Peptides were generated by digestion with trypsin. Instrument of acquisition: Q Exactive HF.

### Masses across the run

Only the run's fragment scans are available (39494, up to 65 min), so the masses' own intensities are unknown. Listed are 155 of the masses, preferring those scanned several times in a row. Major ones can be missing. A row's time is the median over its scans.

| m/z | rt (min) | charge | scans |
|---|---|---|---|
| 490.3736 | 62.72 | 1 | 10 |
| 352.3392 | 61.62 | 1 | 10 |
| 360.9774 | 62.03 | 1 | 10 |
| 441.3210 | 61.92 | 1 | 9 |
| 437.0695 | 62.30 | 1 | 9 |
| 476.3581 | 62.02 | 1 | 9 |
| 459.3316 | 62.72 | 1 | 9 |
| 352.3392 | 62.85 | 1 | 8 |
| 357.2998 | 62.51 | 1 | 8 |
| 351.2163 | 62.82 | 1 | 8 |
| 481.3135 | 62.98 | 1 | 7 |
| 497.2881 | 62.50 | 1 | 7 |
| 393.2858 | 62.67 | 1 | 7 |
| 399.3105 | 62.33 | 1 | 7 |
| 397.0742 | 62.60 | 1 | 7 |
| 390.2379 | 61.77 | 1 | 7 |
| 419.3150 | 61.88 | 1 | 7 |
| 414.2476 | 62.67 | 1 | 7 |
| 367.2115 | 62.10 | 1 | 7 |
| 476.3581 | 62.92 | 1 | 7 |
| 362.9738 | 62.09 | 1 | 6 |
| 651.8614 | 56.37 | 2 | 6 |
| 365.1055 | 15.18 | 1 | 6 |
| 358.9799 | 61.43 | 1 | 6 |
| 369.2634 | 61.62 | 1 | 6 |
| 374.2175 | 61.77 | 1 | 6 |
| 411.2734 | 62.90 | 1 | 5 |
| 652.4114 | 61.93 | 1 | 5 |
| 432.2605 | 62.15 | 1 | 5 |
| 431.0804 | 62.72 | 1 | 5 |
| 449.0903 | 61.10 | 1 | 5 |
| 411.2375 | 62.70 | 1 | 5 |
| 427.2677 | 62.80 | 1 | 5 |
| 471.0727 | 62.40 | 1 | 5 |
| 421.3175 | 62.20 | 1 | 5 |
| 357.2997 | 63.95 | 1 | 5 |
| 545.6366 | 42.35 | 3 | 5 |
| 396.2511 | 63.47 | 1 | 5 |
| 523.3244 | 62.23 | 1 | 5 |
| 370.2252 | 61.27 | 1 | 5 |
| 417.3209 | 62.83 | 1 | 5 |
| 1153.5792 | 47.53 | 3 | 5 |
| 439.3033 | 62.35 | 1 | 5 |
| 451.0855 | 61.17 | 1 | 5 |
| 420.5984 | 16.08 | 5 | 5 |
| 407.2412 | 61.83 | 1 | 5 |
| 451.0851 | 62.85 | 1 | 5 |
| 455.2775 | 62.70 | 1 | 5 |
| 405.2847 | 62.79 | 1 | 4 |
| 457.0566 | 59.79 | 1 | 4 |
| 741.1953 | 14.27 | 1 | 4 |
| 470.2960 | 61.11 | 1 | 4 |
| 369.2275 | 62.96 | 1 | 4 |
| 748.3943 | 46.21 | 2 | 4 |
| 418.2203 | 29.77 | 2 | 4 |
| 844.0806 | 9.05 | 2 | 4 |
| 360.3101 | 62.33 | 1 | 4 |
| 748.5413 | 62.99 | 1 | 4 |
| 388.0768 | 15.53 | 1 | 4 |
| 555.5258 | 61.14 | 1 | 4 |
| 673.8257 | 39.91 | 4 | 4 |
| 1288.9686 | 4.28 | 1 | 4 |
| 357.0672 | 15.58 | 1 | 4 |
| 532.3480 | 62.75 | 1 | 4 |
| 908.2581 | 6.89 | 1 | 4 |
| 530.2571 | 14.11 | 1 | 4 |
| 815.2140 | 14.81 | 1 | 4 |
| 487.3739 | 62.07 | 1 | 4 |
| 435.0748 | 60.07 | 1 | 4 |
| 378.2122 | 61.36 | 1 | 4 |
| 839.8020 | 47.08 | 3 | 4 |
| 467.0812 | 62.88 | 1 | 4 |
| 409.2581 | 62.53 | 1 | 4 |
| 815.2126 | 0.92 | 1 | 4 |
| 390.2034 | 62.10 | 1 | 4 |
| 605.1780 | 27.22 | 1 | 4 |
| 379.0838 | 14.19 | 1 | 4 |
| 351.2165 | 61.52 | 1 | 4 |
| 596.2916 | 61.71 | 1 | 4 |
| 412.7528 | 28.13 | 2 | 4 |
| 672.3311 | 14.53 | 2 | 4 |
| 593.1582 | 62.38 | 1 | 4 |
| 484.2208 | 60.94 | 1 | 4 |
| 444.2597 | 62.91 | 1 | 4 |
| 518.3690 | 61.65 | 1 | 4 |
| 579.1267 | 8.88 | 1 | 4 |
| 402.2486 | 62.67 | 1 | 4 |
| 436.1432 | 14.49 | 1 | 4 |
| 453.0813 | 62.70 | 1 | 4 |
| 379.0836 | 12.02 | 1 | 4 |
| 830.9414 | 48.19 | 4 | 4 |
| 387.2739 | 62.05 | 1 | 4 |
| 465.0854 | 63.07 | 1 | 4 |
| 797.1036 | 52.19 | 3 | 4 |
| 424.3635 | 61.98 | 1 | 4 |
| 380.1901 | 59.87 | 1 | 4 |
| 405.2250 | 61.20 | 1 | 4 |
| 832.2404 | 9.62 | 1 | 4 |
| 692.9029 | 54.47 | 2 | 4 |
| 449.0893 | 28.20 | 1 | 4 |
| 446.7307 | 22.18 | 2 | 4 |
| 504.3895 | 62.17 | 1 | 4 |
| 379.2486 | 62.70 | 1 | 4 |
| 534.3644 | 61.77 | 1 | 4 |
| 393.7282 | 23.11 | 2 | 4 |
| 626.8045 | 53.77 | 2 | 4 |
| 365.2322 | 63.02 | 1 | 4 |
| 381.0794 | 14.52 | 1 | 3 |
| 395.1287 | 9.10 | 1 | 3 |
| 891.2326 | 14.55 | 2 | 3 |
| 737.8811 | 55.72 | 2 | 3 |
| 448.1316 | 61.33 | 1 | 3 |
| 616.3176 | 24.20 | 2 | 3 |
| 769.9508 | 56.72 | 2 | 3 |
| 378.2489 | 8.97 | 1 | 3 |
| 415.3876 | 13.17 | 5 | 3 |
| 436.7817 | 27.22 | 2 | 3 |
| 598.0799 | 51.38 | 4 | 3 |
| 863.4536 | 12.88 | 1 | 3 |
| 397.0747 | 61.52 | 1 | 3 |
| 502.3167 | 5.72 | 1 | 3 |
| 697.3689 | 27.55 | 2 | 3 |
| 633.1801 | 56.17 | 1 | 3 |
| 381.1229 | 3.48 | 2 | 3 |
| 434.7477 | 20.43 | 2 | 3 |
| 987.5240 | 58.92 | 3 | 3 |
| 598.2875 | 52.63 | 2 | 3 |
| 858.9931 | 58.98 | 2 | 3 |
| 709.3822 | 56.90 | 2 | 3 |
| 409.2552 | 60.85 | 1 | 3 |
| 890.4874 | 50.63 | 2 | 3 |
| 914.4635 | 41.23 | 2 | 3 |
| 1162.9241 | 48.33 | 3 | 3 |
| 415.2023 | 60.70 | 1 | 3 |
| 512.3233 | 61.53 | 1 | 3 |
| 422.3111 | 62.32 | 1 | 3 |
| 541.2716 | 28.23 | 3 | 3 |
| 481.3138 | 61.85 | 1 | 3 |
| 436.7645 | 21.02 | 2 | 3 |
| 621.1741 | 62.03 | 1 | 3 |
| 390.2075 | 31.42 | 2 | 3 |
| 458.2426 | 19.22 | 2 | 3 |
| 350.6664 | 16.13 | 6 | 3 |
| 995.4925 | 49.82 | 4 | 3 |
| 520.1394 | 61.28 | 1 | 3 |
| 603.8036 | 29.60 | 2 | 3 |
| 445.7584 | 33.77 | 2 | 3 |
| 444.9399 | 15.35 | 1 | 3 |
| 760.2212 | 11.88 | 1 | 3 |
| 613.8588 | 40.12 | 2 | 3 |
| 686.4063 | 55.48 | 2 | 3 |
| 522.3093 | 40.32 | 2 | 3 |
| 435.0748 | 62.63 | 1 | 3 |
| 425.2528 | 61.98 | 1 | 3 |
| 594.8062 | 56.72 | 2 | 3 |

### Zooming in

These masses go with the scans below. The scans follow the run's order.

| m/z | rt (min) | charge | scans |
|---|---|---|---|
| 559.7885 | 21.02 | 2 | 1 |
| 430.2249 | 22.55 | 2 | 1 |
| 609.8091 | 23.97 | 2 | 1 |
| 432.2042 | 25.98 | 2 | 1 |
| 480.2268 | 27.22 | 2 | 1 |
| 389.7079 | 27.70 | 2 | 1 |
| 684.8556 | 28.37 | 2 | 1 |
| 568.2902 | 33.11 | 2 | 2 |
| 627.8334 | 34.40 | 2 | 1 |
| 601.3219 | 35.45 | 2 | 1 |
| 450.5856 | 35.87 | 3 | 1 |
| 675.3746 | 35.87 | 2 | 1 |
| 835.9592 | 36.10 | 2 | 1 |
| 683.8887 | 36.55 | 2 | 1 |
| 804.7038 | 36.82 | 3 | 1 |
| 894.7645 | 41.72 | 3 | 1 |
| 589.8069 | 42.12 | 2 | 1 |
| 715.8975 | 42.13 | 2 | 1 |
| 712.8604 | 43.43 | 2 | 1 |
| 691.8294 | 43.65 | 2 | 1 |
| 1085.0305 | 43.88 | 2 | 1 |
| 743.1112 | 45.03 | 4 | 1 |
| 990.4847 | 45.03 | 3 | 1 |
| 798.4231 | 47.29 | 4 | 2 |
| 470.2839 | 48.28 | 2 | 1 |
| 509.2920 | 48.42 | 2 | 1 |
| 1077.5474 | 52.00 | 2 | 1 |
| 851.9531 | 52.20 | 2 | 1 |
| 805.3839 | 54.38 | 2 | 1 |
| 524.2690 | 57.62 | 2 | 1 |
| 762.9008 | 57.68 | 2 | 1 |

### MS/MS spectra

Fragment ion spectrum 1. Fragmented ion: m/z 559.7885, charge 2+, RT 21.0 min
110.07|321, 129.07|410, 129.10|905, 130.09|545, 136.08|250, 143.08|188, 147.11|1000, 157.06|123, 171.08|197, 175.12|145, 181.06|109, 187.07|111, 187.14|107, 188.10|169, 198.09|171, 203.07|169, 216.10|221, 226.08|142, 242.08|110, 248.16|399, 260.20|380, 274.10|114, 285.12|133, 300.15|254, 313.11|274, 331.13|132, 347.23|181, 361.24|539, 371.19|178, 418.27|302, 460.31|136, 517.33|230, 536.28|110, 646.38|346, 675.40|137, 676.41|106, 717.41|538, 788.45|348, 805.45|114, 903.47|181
Best candidate: AGSDAAEVAVTK
P(correct): 0.99
Labelled peaks: [(129.07, "b2"), (129.10, "y1-H2O"), (130.09, "y1-NH3"), (143.08, "internal-AA"), (147.11, "y1"), (187.07, "internal-DA"), (188.10, "a3"), (198.09, "b3-H2O"), (203.07, "internal-SD"), (216.10, "b3"), (248.16, "y2"), (274.10, "internal-SDA"), (300.15, "internal-AEV"), (313.11, "b4-H2O"), (331.13, "b4"), (347.23, "y3"), (371.19, "internal-AAEV"), (418.27, "y4"), (517.33, "y5"), (646.38, "y6"), (717.41, "y7"), (788.45, "y8"), (903.47, "y9")]

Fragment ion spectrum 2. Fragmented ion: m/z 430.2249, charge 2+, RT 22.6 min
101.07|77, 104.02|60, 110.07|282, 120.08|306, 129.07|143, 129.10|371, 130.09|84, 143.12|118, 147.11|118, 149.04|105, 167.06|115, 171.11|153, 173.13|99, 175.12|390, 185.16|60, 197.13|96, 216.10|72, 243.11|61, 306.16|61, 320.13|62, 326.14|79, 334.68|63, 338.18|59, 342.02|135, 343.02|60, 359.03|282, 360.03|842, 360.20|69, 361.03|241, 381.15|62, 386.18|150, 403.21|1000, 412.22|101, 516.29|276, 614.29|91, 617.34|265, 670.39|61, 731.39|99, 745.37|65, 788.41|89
Best candidate: AGNTLPMR
P(correct): 0.99
Labelled peaks: [(101.07, "a2"), (129.07, "b2"), (175.12, "y1"), (243.11, "b3"), (306.16, "y2"), (326.14, "b4-H2O"), (386.18, "y3-NH3"), (403.21, "y3"), (516.29, "y4"), (617.34, "y5"), (731.39, "y6"), (788.41, "y7")]

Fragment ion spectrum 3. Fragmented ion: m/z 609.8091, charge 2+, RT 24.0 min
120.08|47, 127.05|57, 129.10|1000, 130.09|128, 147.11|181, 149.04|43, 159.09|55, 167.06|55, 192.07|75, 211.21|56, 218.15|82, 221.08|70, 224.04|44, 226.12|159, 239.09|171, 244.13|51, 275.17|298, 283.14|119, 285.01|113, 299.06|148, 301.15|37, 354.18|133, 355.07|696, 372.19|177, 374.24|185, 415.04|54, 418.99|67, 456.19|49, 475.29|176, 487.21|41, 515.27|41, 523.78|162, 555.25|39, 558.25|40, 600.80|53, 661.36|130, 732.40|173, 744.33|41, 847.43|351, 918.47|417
Best candidate: GDKADAWTVGAK
P(correct): 0.99
Labelled peaks: [(129.10, "y1-H2O"), (130.09, "y1-NH3"), (147.11, "y1"), (159.09, "imm. W"), (218.15, "y2"), (244.13, "internal-DK"), (275.17, "y3"), (283.14, "b3-H2O"), (301.15, "b3"), (354.18, "b4-H2O"), (372.19, "b4"), (374.24, "y4"), (475.29, "y5"), (487.21, "b5"), (515.27, "y10-NH3++"), (523.78, "y10++"), (558.25, "b6"), (600.80, "p-H2O++"), (661.36, "y6"), (732.40, "y7"), (744.33, "b7"), (847.43, "y8"), (918.47, "y9")]

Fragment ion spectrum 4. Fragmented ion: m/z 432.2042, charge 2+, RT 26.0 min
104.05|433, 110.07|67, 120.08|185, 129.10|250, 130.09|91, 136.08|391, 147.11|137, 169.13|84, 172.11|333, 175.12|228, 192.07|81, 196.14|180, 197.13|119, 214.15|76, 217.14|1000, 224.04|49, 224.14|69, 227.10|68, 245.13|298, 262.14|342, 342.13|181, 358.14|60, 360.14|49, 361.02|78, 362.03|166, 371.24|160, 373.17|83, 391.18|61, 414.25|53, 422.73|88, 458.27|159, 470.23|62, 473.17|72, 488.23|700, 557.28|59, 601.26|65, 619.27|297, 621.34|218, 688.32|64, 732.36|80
Best candidate: MLMPEDK
P(correct): 0.99
Labelled peaks: [(104.05, "imm. M"), (129.10, "y1-H2O"), (130.09, "y1-NH3"), (147.11, "y1"), (217.14, "a2"), (227.10, "internal-PE"), (245.13, "b2"), (262.14, "y2"), (342.13, "internal-PED"), (358.14, "internal-MPE"), (373.17, "y3-H2O"), (391.18, "y3"), (473.17, "internal-MPED"), (488.23, "y4"), (601.26, "y5-H2O"), (619.27, "y5"), (732.36, "y6")]

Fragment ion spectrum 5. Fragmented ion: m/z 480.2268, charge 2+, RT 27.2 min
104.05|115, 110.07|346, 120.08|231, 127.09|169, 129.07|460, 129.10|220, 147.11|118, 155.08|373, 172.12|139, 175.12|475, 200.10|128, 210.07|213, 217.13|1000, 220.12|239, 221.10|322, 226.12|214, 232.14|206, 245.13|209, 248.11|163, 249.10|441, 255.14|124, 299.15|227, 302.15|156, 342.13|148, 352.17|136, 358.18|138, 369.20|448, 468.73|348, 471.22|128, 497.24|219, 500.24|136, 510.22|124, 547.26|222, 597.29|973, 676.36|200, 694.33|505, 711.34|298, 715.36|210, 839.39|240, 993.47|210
Best candidate: QHFAWDR
P(correct): 0.95
Labelled peaks: [(110.07, "imm. H"), (120.08, "imm. F"), (175.12, "y1"), (248.11, "b2-H2O"), (249.10, "b2-NH3"), (471.22, "p-H2O++"), (547.26, "y4"), (694.33, "y5")]

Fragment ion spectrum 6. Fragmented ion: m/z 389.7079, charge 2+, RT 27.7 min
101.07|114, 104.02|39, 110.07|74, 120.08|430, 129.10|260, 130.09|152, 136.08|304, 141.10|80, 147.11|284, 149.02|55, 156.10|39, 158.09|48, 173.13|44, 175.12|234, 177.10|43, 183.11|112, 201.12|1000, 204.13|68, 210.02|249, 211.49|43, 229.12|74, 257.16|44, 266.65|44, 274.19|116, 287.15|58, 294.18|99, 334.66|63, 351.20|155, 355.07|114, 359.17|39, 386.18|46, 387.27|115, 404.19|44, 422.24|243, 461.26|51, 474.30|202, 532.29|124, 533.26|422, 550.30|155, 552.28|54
Best candidate: DLQAGFK
P(correct): 0.90
Labelled peaks: [(101.07, "imm. Q"), (120.08, "imm. F"), (129.10, "y1-H2O"), (130.09, "y1-NH3"), (147.11, "y1"), (201.12, "a2"), (229.12, "b2"), (294.18, "y2"), (351.20, "y3"), (404.19, "internal-QAGF"), (422.24, "y4"), (533.26, "y5-NH3"), (550.30, "y5")]

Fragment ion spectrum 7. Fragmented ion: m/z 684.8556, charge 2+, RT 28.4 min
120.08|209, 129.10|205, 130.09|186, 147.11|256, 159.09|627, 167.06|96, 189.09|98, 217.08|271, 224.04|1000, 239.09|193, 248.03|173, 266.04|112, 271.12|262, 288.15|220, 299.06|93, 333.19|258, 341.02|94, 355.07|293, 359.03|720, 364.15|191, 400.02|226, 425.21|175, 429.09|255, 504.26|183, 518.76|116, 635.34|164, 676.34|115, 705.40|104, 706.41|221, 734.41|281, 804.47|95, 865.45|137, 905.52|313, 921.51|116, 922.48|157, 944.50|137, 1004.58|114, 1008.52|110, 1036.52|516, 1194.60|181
Best candidate: MRHPLVMGNWK
P(correct): 0.99
Labelled peaks: [(129.10, "y1-H2O"), (130.09, "y1-NH3"), (147.11, "y1"), (159.09, "imm. W"), (271.12, "b2-NH3"), (288.15, "b2"), (333.19, "y2"), (425.21, "b3"), (504.26, "y4"), (518.76, "b9++"), (635.34, "b5"), (676.34, "p-NH3++"), (706.41, "a6"), (734.41, "b6"), (865.45, "b7"), (922.48, "b8"), (944.50, "y8"), (1008.52, "a9"), (1036.52, "b9")]

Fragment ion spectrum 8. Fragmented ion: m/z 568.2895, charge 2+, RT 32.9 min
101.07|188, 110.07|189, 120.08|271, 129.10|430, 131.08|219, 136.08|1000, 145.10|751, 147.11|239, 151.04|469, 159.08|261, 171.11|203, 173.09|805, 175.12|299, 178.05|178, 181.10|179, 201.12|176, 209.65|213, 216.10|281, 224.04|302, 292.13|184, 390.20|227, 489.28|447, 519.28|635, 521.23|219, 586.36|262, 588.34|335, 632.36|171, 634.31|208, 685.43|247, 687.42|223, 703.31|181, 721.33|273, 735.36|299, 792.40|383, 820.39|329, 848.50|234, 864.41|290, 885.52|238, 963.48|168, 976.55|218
Best candidate: TAVETLMNEK
P(correct): 0.99
Labelled peaks: [(129.10, "y1-H2O"), (145.10, "a2"), (147.11, "y1"), (173.09, "b2"), (390.20, "y3"), (521.23, "y4"), (735.36, "y6"), (864.41, "y7"), (963.48, "y8")]
Probable co-eluting peptide: SAGAYVQIVAR [z=2] - b2 159.08, y1 175.12, b3 216.10, y5 586.36, y6 685.43, y7 848.50, y9 976.55

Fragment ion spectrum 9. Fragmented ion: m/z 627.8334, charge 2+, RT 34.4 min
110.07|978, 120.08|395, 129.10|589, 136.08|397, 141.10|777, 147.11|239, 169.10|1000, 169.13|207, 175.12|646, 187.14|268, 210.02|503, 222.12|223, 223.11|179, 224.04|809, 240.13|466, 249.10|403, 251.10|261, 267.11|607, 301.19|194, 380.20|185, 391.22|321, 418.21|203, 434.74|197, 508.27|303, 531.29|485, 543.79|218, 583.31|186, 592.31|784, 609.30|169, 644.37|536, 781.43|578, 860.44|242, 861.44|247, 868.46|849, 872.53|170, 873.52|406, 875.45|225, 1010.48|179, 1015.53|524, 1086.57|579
Best candidate: APAFSHLLNER
P(correct): 0.99
Labelled peaks: [(110.07, "imm. H"), (120.08, "imm. F"), (141.10, "a2"), (169.10, "b2"), (175.12, "y1"), (222.12, "b3-H2O"), (240.13, "b3"), (391.22, "y6++"), (418.21, "y3"), (434.74, "y7++"), (508.27, "y8++"), (531.29, "y4"), (543.79, "y9++"), (583.31, "y10-H2O++"), (592.31, "y10++"), (644.37, "y5"), (781.43, "y6"), (868.46, "y7"), (1015.53, "y8"), (1086.57, "y9")]

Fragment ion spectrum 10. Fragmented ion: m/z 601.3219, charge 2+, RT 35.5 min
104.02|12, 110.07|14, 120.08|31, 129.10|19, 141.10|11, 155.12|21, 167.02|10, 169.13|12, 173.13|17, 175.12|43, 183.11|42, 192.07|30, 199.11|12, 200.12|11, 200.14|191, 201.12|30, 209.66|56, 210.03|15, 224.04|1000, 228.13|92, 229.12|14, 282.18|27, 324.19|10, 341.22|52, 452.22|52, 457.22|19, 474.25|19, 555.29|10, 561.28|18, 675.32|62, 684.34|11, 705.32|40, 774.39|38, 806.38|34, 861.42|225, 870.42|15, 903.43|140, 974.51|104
Best candidate: NLISVNSPMAR
P(correct): 0.99
Labelled peaks: [(175.12, "y1"), (200.14, "a2"), (228.13, "b2"), (324.19, "b3-NH3"), (341.22, "b3"), (457.22, "y4-NH3"), (474.25, "y4"), (561.28, "y5"), (675.32, "y6"), (774.39, "y7"), (861.42, "y8"), (974.51, "y9")]

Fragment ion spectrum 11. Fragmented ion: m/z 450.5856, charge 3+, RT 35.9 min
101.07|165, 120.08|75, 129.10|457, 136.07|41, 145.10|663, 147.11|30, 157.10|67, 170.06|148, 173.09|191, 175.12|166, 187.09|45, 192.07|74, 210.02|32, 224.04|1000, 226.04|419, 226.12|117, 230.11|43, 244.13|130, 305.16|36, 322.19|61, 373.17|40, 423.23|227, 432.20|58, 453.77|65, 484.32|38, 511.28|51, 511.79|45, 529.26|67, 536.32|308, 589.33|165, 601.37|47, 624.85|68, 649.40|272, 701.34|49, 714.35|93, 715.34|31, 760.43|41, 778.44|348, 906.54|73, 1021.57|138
Best candidate: TAGVDKEILTFR
P(correct): 0.99
Labelled peaks: [(120.08, "imm. F"), (129.10, "internal-GV-CO"), (145.10, "a2"), (157.10, "internal-GV"), (173.09, "b2"), (175.12, "y1"), (230.11, "b3"), (244.13, "internal-DK"), (305.16, "y2-NH3"), (322.19, "y2"), (373.17, "internal-DKE"), (423.23, "y3"), (453.77, "y7++"), (536.32, "y4"), (589.33, "y10++"), (624.85, "y11++"), (649.40, "y5"), (701.34, "b7"), (760.43, "y6-H2O"), (778.44, "y6"), (906.54, "y7"), (1021.57, "y8")]

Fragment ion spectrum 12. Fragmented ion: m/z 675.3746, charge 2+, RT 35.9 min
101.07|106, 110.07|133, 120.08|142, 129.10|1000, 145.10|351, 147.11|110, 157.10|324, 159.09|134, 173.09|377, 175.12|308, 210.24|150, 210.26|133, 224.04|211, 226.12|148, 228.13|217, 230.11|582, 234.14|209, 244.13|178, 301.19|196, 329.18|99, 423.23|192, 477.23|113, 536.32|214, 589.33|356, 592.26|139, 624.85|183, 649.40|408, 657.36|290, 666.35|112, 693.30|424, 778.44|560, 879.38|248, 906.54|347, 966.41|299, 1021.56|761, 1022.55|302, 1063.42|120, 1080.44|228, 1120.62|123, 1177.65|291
The same neutral mass as scan 11, in a different charge state and at about the same time. The peaks in common include scan 11's y3, y4, y5, y6, y7, y8, y10++ and y11++.
Best candidate: TAGVDKEILTFR
P(correct): 0.99
Labelled peaks: [(120.08, "imm. F"), (129.10, "internal-GV-CO"), (145.10, "a2"), (157.10, "internal-GV"), (173.09, "b2"), (175.12, "y1"), (228.13, "internal-AGV"), (230.11, "b3"), (244.13, "internal-DK"), (301.19, "a4"), (329.18, "b4"), (423.23, "y3"), (536.32, "y4"), (589.33, "y10++"), (624.85, "y11++"), (649.40, "y5"), (778.44, "y6"), (906.54, "y7"), (1021.56, "y8"), (1177.65, "y10")]

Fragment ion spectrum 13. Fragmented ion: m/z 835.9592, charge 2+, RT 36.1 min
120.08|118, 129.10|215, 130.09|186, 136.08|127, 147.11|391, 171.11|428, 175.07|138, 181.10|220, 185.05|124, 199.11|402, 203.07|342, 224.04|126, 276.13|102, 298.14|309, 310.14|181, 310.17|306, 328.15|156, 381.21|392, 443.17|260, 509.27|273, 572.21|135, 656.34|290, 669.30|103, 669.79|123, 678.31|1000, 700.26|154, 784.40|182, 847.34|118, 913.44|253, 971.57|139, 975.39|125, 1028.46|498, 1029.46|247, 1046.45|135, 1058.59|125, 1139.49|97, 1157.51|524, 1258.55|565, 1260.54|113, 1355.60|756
Best candidate: VFQTHSPVIDSITVK
P(correct): 0.60
Labelled peaks: [(120.08, "imm. F"), (129.10, "y1-H2O"), (130.09, "y1-NH3"), (147.11, "y1"), (971.57, "y9"), (1058.59, "y10")]
Probable co-eluting peptide: DSLPTEDEQFQAYK [z=2] - b2 203.07, y2 310.17, y3 381.21, y4 509.27, y5 656.34, y6 784.40, y7 913.44, y8 1028.46, y9 1157.51, y10 1258.55, y11 1355.60

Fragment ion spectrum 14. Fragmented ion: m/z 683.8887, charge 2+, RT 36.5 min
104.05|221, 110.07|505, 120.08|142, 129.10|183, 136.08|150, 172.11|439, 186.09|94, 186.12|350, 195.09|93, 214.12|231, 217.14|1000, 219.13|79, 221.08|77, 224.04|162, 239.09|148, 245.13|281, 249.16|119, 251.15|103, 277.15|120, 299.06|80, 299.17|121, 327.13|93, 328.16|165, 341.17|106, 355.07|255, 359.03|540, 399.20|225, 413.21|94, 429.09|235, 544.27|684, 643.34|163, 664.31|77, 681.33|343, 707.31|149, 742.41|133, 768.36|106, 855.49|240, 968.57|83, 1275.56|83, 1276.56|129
Best candidate: NVNAIIVVPNDAK
P(correct): 0.99
Labelled peaks: [(129.10, "y1-H2O"), (186.12, "a2"), (214.12, "b2"), (299.17, "internal-NAI"), (327.13, "internal-PND"), (328.16, "b3"), (399.20, "b4"), (544.27, "y5"), (643.34, "y6"), (742.41, "y7"), (855.49, "y8"), (968.57, "y9")]
Probable co-eluting peptide: MIIYLHGFDSTSPGNHEK [z=3] - b2 245.13, y3 413.21, y6 681.33, y7 768.36, y12 1275.56

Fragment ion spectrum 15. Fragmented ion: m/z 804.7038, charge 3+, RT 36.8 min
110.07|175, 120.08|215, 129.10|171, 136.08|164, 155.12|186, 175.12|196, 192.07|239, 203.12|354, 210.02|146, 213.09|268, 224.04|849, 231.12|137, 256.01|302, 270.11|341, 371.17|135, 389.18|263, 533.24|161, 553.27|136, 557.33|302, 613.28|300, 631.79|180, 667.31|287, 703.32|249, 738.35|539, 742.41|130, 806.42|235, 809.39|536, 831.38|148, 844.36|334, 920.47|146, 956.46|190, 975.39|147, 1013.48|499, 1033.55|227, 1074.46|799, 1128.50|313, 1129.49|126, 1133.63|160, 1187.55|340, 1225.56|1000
Best candidate: VMATHYQQDIPDGFAANYQSR
P(correct): 0.99
Labelled peaks: [(110.07, "imm. H"), (120.08, "imm. F"), (136.08, "imm. Y"), (175.12, "y1"), (203.12, "a2"), (213.09, "internal-PD"), (231.12, "b2"), (270.11, "internal-PDG"), (553.27, "y4"), (613.28, "y11++"), (667.31, "y5"), (703.32, "b6"), (738.35, "y6"), (809.39, "y7"), (831.38, "b7"), (956.46, "y8"), (1013.48, "y9"), (1074.46, "b9"), (1128.50, "y10"), (1187.55, "b10"), (1225.56, "y11")]

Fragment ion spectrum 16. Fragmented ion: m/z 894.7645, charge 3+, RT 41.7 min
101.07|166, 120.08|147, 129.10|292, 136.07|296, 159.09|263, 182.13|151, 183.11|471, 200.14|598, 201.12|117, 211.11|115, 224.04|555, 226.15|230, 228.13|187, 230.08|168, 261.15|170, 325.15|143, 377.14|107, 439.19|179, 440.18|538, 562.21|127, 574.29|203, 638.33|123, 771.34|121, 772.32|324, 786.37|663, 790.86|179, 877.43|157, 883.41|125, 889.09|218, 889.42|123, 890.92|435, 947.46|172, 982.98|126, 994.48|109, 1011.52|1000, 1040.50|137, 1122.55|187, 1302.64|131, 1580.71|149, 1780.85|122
Best candidate: QVNDFNAISIYDYQPKPDANQGGK
P(correct): 0.90
Labelled peaks: [(101.07, "a1"), (120.08, "imm. F"), (129.10, "y1-H2O"), (136.07, "imm. Y"), (183.11, "internal-IS-H2O"), (200.14, "a2"), (201.12, "internal-IS"), (211.11, "b2-NH3"), (226.15, "internal-PK"), (228.13, "b2"), (230.08, "internal-ND"), (261.15, "y3"), (325.15, "b3-NH3"), (377.14, "internal-NDF"), (439.19, "b4-H2O"), (440.18, "b4-NH3"), (574.29, "y6"), (771.34, "b7-H2O"), (772.32, "b7-NH3"), (786.37, "y8"), (790.86, "y14++"), (889.09, "p-NH3+++"), (890.92, "y16++"), (947.46, "y17++"), (982.98, "y18++"), (994.48, "y10-NH3"), (1011.52, "y10"), (1122.55, "y11-NH3"), (1302.64, "y12"), (1580.71, "y14"), (1780.85, "y16")]

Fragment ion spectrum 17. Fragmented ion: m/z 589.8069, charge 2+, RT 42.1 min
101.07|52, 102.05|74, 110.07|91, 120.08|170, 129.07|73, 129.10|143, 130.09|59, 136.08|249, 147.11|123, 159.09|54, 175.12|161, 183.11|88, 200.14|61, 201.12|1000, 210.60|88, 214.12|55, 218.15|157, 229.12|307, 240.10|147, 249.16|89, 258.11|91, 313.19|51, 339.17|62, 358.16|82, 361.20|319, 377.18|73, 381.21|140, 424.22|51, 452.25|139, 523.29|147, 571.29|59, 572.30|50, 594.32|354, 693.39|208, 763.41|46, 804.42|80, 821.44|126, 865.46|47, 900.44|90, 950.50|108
Best candidate: DLEQVAAAYAK
P(correct): 0.99
Labelled peaks: [(101.07, "imm. Q"), (102.05, "imm. E"), (129.10, "y1-H2O"), (130.09, "y1-NH3"), (136.08, "imm. Y"), (147.11, "y1"), (200.14, "y2-H2O"), (201.12, "a2"), (214.12, "internal-AAA"), (218.15, "y2"), (229.12, "b2"), (240.10, "internal-EQ-H2O"), (258.11, "internal-EQ"), (313.19, "internal-VAAA"), (358.16, "b3"), (377.18, "internal-AAAY"), (381.21, "y3"), (452.25, "y4"), (523.29, "y5"), (594.32, "y6"), (693.39, "y7"), (804.42, "y8-NH3"), (821.44, "y8"), (950.50, "y9")]

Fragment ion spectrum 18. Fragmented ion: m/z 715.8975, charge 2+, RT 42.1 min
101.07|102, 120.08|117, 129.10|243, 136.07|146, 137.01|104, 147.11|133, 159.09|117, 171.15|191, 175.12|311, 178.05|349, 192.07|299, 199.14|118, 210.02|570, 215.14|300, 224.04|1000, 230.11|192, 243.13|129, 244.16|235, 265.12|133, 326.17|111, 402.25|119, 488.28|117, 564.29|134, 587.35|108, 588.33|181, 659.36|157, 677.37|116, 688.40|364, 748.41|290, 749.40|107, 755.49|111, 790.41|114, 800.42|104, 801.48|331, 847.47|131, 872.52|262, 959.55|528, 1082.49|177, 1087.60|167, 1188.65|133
Best candidate: ELTQSAITVLAER
P(correct): 0.99
Labelled peaks: [(101.07, "imm. Q"), (175.12, "y1"), (215.14, "a2"), (243.13, "b2"), (326.17, "b3-H2O"), (488.28, "y4"), (587.35, "y5"), (688.40, "y6"), (801.48, "y7"), (872.52, "y8"), (959.55, "y9"), (1087.60, "y10"), (1188.65, "y11")]

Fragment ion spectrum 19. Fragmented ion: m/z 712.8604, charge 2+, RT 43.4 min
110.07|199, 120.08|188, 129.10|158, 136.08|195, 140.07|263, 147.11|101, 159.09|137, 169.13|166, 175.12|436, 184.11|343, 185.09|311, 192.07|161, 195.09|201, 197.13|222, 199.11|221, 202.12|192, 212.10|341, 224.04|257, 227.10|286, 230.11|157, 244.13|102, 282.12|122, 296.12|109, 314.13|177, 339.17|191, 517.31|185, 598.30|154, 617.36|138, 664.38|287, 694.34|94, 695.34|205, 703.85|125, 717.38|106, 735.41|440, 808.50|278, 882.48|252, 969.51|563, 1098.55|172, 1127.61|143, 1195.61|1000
Best candidate: QTPESFAFTLQR
P(correct): 0.99
Labelled peaks: [(120.08, "imm. F"), (175.12, "y1"), (199.11, "internal-TP"), (202.12, "a2"), (212.10, "b2-H2O"), (227.10, "internal-PE"), (230.11, "b2"), (296.12, "internal-PES-H2O"), (314.13, "internal-PES"), (517.31, "y4"), (598.30, "y10++"), (664.38, "y5"), (703.85, "p-H2O++"), (735.41, "y6"), (882.48, "y7"), (969.51, "y8"), (1098.55, "y9"), (1195.61, "y10")]

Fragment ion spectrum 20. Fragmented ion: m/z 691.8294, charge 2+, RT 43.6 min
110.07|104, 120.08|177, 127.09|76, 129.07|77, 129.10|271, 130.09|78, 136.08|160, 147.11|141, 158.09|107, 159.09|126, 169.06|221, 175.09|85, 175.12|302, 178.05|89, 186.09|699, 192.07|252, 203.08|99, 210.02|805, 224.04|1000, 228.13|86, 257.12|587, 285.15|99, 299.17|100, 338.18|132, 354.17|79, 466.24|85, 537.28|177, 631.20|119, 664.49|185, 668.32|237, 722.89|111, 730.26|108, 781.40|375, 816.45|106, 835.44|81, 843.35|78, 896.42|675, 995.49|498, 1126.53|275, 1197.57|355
Best candidate: GQAMVDLMAQYR
P(correct): 0.99
Labelled peaks: [(136.08, "imm. Y"), (158.09, "a2"), (169.06, "b2-NH3"), (175.09, "internal-AM-CO"), (175.12, "y1"), (186.09, "b2"), (203.08, "internal-AM"), (257.12, "b3"), (338.18, "y2"), (466.24, "y3"), (537.28, "y4"), (668.32, "y5"), (781.40, "y6"), (896.42, "y7"), (995.49, "y8"), (1126.53, "y9"), (1197.57, "y10")]

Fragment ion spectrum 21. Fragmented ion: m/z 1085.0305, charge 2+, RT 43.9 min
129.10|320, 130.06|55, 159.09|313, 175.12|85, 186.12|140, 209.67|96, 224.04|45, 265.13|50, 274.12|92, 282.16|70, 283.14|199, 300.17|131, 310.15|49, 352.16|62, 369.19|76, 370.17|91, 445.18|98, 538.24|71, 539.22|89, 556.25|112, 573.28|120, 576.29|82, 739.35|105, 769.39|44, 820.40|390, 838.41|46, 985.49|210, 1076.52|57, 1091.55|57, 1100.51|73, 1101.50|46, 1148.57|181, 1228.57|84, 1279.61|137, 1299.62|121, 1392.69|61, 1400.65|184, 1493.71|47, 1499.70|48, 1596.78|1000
Best candidate: WSNGKPVTAQDFVYSWQR
P(correct): 0.99
Labelled peaks: [(159.09, "imm. W"), (175.12, "y1"), (186.12, "internal-GK"), (274.12, "b2"), (300.17, "internal-NGK"), (445.18, "b4"), (556.25, "b5-NH3"), (573.28, "b5"), (576.29, "y4"), (739.35, "y5"), (769.39, "b7"), (985.49, "y7"), (1076.52, "p-NH3++"), (1100.51, "y8"), (1228.57, "y9"), (1299.62, "y10"), (1400.65, "y11"), (1596.78, "y13")]

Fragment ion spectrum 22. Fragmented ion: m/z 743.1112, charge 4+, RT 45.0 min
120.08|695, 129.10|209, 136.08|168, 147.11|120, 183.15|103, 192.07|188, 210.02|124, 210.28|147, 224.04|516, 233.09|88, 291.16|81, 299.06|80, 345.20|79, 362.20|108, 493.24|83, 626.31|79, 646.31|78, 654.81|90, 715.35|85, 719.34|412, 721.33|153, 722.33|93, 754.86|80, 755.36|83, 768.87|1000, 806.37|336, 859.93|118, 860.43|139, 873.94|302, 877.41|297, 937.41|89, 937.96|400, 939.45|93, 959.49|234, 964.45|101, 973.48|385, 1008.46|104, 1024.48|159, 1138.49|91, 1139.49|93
Best candidate: YRDERYPLQSPMPLAGAFASPEMASGK
P(correct): 0.90
Labelled peaks: [(120.08, "imm. F"), (129.10, "y1-H2O"), (136.08, "imm. Y"), (147.11, "y1"), (291.16, "y3"), (362.20, "y4"), (493.24, "y5"), (646.31, "b10-NH3++"), (654.81, "b10++"), (719.34, "y7"), (768.87, "b12++"), (806.37, "y8"), (873.94, "b14++"), (877.41, "y9"), (937.96, "b16++"), (973.48, "b17++"), (1024.48, "y10")]

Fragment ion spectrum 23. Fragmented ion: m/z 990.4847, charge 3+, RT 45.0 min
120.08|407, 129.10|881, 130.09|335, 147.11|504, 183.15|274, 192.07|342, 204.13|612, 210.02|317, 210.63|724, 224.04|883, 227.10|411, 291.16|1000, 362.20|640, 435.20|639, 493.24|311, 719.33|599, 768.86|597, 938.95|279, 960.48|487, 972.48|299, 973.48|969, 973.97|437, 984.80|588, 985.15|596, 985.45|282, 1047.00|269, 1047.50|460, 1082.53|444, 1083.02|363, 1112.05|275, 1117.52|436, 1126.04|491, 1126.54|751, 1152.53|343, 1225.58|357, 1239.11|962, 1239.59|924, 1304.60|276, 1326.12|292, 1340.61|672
Same neutral mass as scan 22, at another charge and at about the same time. Recurring here: scan 22's b12++, b17++, y1, y3, y4, y5 and y7.
Best candidate: YRDERYPLQSPMPLAGAFASPEMASGK
P(correct): 0.99
Labelled peaks: [(120.08, "imm. F"), (129.10, "y1-H2O"), (130.09, "y1-NH3"), (147.11, "y1"), (204.13, "y2"), (227.10, "internal-PE"), (291.16, "y3"), (362.20, "y4"), (435.20, "b3"), (493.24, "y5"), (719.33, "y7"), (768.86, "b12++"), (938.95, "y19++"), (973.48, "b17++"), (984.80, "p-NH3+++"), (1047.00, "b18++"), (1047.50, "b18++ isotope"), (1082.53, "b19++"), (1117.52, "b20-NH3++"), (1126.04, "b20++"), (1126.54, "b20++ isotope"), (1152.53, "y12"), (1239.11, "b22++"), (1304.60, "b23++")]

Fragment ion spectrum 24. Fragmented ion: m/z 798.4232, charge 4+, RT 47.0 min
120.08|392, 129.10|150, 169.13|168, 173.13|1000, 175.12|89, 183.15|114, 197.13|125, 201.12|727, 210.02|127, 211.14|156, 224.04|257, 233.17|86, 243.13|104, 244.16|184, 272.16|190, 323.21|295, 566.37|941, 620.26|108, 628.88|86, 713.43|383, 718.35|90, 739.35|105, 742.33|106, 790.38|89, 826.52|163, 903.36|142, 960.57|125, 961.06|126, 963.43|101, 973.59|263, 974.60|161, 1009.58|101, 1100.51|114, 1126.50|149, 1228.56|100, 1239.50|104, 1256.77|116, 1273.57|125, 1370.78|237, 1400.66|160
Best candidate: unidentified

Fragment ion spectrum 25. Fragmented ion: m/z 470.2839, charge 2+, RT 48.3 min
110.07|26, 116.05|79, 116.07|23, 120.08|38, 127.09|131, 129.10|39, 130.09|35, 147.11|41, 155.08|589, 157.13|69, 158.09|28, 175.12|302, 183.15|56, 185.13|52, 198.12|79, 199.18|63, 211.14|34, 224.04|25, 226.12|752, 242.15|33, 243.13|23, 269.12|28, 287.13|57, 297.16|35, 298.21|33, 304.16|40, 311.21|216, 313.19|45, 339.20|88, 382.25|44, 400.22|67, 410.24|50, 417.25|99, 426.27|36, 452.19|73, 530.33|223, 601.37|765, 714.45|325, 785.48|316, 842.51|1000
Best candidate: PGAIALLER
P(correct): 0.99
Labelled peaks: [(127.09, "a2"), (155.08, "b2"), (157.13, "internal-AI-CO"), (158.09, "y1-NH3"), (175.12, "y1"), (185.13, "internal-AI"), (198.12, "a3"), (226.12, "b3"), (242.15, "internal-GAI"), (243.13, "internal-LE"), (287.13, "y2-NH3"), (298.21, "internal-IAL"), (304.16, "y2"), (311.21, "a4"), (313.19, "internal-GAIA"), (339.20, "b4"), (400.22, "y3-NH3"), (410.24, "b5"), (417.25, "y3"), (530.33, "y4"), (601.37, "y5"), (714.45, "y6"), (785.48, "y7"), (842.51, "y8")]

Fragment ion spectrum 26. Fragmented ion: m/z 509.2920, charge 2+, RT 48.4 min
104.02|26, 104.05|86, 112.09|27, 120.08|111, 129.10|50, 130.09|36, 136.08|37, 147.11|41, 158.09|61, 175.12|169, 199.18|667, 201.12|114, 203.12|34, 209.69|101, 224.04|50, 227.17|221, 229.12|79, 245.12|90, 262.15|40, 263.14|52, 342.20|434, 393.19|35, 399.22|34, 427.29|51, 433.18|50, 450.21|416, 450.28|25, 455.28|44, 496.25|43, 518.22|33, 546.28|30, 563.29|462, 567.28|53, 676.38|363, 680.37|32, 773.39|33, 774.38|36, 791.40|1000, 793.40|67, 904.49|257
Best candidate: ILDILGMSR
P(correct): 0.99
Labelled peaks: [(104.05, "imm. M"), (112.09, "imm. R-NH3"), (158.09, "y1-NH3"), (175.12, "y1"), (199.18, "a2"), (201.12, "internal-LD-CO"), (227.17, "b2"), (229.12, "internal-LD"), (245.12, "y2-NH3"), (262.15, "y2"), (342.20, "b3"), (393.19, "y3"), (399.22, "internal-DILG"), (427.29, "a4"), (433.18, "y4-NH3"), (450.21, "y4"), (455.28, "b4"), (563.29, "y5"), (676.38, "y6"), (773.39, "y7-H2O"), (774.38, "y7-NH3"), (791.40, "y7"), (904.49, "y8")]

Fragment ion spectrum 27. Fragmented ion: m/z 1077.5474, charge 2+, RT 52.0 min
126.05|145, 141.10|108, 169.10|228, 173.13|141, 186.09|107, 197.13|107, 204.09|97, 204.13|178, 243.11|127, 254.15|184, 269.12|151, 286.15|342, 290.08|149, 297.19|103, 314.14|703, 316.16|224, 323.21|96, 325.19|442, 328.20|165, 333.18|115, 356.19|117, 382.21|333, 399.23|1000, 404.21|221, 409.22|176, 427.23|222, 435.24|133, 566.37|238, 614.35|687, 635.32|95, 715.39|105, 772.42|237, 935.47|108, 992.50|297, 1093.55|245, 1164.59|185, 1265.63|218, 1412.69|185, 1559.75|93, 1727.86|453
Best candidate: AGGAGIPAFFTATGYGTPIAEGK
P(correct): 0.99
Labelled peaks: [(141.10, "internal-PA-CO"), (169.10, "internal-PA"), (186.09, "b3"), (204.13, "y2"), (243.11, "internal-GGAG"), (286.15, "a5"), (314.14, "b5"), (316.16, "internal-PAF"), (333.18, "y3"), (399.23, "a6"), (404.21, "y4"), (409.22, "b6-H2O"), (427.23, "b6"), (614.35, "y6"), (635.32, "internal-PAFFTA"), (715.39, "y7"), (772.42, "y8"), (992.50, "y10"), (1093.55, "y11"), (1164.59, "y12"), (1265.63, "y13"), (1412.69, "y14"), (1727.86, "y17")]

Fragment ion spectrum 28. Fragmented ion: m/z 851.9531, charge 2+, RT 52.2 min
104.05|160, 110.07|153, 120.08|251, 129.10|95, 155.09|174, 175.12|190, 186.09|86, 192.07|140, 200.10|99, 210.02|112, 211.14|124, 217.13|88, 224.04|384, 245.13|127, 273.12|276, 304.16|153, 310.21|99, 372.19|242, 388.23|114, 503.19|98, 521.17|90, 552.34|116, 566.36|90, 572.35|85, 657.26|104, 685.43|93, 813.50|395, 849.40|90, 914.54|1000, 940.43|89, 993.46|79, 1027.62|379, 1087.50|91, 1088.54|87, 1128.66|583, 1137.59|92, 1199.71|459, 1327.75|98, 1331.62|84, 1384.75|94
Best candidate: ADMGGAATITGALALAAAR via the M+1 peak
P(correct): 0.99
Labelled peaks: [(104.05, "imm. M"), (175.12, "y1"), (186.09, "internal-GGA"), (200.10, "internal-GAA"), (388.23, "y4"), (503.19, "b6"), (572.35, "y6"), (657.26, "b8-H2O"), (685.43, "y7"), (813.50, "y9"), (914.54, "y10"), (1027.62, "y11"), (1128.66, "y12"), (1199.71, "y13"), (1327.75, "y15")]

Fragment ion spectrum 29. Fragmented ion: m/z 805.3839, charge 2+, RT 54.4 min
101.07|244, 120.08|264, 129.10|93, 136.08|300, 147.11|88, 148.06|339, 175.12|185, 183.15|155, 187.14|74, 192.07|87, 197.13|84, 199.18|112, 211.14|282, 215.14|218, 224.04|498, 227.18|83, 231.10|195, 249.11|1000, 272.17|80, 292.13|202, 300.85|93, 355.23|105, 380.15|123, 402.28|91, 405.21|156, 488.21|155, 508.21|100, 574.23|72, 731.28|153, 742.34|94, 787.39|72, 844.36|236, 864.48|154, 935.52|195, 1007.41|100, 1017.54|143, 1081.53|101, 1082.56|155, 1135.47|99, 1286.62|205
Best candidate: AAQSDEELYQIITE
P(correct): 0.90
Labelled peaks: [(101.07, "imm. Q"), (136.08, "imm. Y"), (148.06, "y1"), (231.10, "y2-H2O"), (249.11, "y2"), (731.28, "b7"), (844.36, "b8"), (1007.41, "b9"), (1135.47, "b10")]

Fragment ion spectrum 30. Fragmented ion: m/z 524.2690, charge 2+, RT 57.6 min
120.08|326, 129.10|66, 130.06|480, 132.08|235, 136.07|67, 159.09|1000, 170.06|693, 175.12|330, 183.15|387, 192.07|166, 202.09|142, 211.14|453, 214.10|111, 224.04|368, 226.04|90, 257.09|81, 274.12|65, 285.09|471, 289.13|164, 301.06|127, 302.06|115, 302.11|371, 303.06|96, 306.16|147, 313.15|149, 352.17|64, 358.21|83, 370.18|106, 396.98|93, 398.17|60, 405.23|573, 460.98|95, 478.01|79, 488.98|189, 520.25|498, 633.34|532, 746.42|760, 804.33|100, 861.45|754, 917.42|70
Best candidate: WDLLDVMR
P(correct): 0.99
Labelled peaks: [(159.09, "imm. W"), (175.12, "y1"), (274.12, "a2"), (289.13, "y2-NH3"), (302.11, "b2"), (306.16, "y2"), (405.23, "y3"), (520.25, "y4"), (633.34, "y5"), (746.42, "y6"), (861.45, "y7")]

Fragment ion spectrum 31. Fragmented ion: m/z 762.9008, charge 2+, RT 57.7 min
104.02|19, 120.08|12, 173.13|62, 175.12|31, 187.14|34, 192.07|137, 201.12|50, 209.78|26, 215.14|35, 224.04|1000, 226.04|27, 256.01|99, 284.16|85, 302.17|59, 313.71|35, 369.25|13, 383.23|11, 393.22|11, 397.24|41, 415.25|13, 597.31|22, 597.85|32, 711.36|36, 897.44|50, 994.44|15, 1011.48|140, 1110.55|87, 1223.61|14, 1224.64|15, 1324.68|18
Best candidate: SLTLVNWNGFFAR
P(correct): 0.99
Labelled peaks: [(120.08, "imm. F"), (173.13, "a2"), (175.12, "y1"), (201.12, "b2"), (284.16, "b3-H2O"), (302.17, "b3"), (393.22, "y3"), (397.24, "b4-H2O"), (415.25, "b4"), (597.31, "y5"), (711.36, "y6"), (897.44, "y7"), (994.44, "y8-NH3"), (1011.48, "y8"), (1110.55, "y9"), (1223.61, "y10"), (1324.68, "y11")]

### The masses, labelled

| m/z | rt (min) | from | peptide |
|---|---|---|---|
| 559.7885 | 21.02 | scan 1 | AGSDAAEVAVTK |
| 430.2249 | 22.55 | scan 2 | AGNTLPMR |
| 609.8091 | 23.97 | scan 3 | GDKADAWTVGAK |
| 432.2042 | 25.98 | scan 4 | MLMPEDK |
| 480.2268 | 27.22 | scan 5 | QHFAWDR |
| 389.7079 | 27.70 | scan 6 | DLQAGFK |
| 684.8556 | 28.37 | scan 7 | MRHPLVMGNWK |
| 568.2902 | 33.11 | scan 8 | TAVETLMNEK |
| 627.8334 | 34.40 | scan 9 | APAFSHLLNER |
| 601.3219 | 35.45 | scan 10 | NLISVNSPMAR |
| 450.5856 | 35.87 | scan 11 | TAGVDKEILTFR |
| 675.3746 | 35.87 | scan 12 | TAGVDKEILTFR |
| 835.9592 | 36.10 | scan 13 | VFQTHSPVIDSITVK (uncertain) |
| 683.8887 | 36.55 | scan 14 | NVNAIIVVPNDAK |
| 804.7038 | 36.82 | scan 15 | VMATHYQQDIPDGFAANYQSR |
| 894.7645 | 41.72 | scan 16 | QVNDFNAISIYDYQPKPDANQGGK |
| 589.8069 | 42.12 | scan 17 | DLEQVAAAYAK |
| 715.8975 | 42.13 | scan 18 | ELTQSAITVLAER |
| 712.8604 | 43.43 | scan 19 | QTPESFAFTLQR |
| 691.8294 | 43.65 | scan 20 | GQAMVDLMAQYR |
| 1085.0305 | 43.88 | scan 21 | WSNGKPVTAQDFVYSWQR |
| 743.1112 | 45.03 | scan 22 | YRDERYPLQSPMPLAGAFASPEMASGK |
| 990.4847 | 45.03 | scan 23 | YRDERYPLQSPMPLAGAFASPEMASGK |
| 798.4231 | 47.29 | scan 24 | unassigned |
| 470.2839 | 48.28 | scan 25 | PGAIALLER |
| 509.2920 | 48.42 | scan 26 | ILDILGMSR |
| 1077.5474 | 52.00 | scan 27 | AGGAGIPAFFTATGYGTPIAEGK |
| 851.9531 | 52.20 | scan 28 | ADMGGAATITGALALAAAR via the M+1 peak |
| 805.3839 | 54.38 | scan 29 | AAQSDEELYQIITE |
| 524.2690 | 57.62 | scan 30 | WDLLDVMR |
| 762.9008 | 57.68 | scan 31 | SLTLVNWNGFFAR |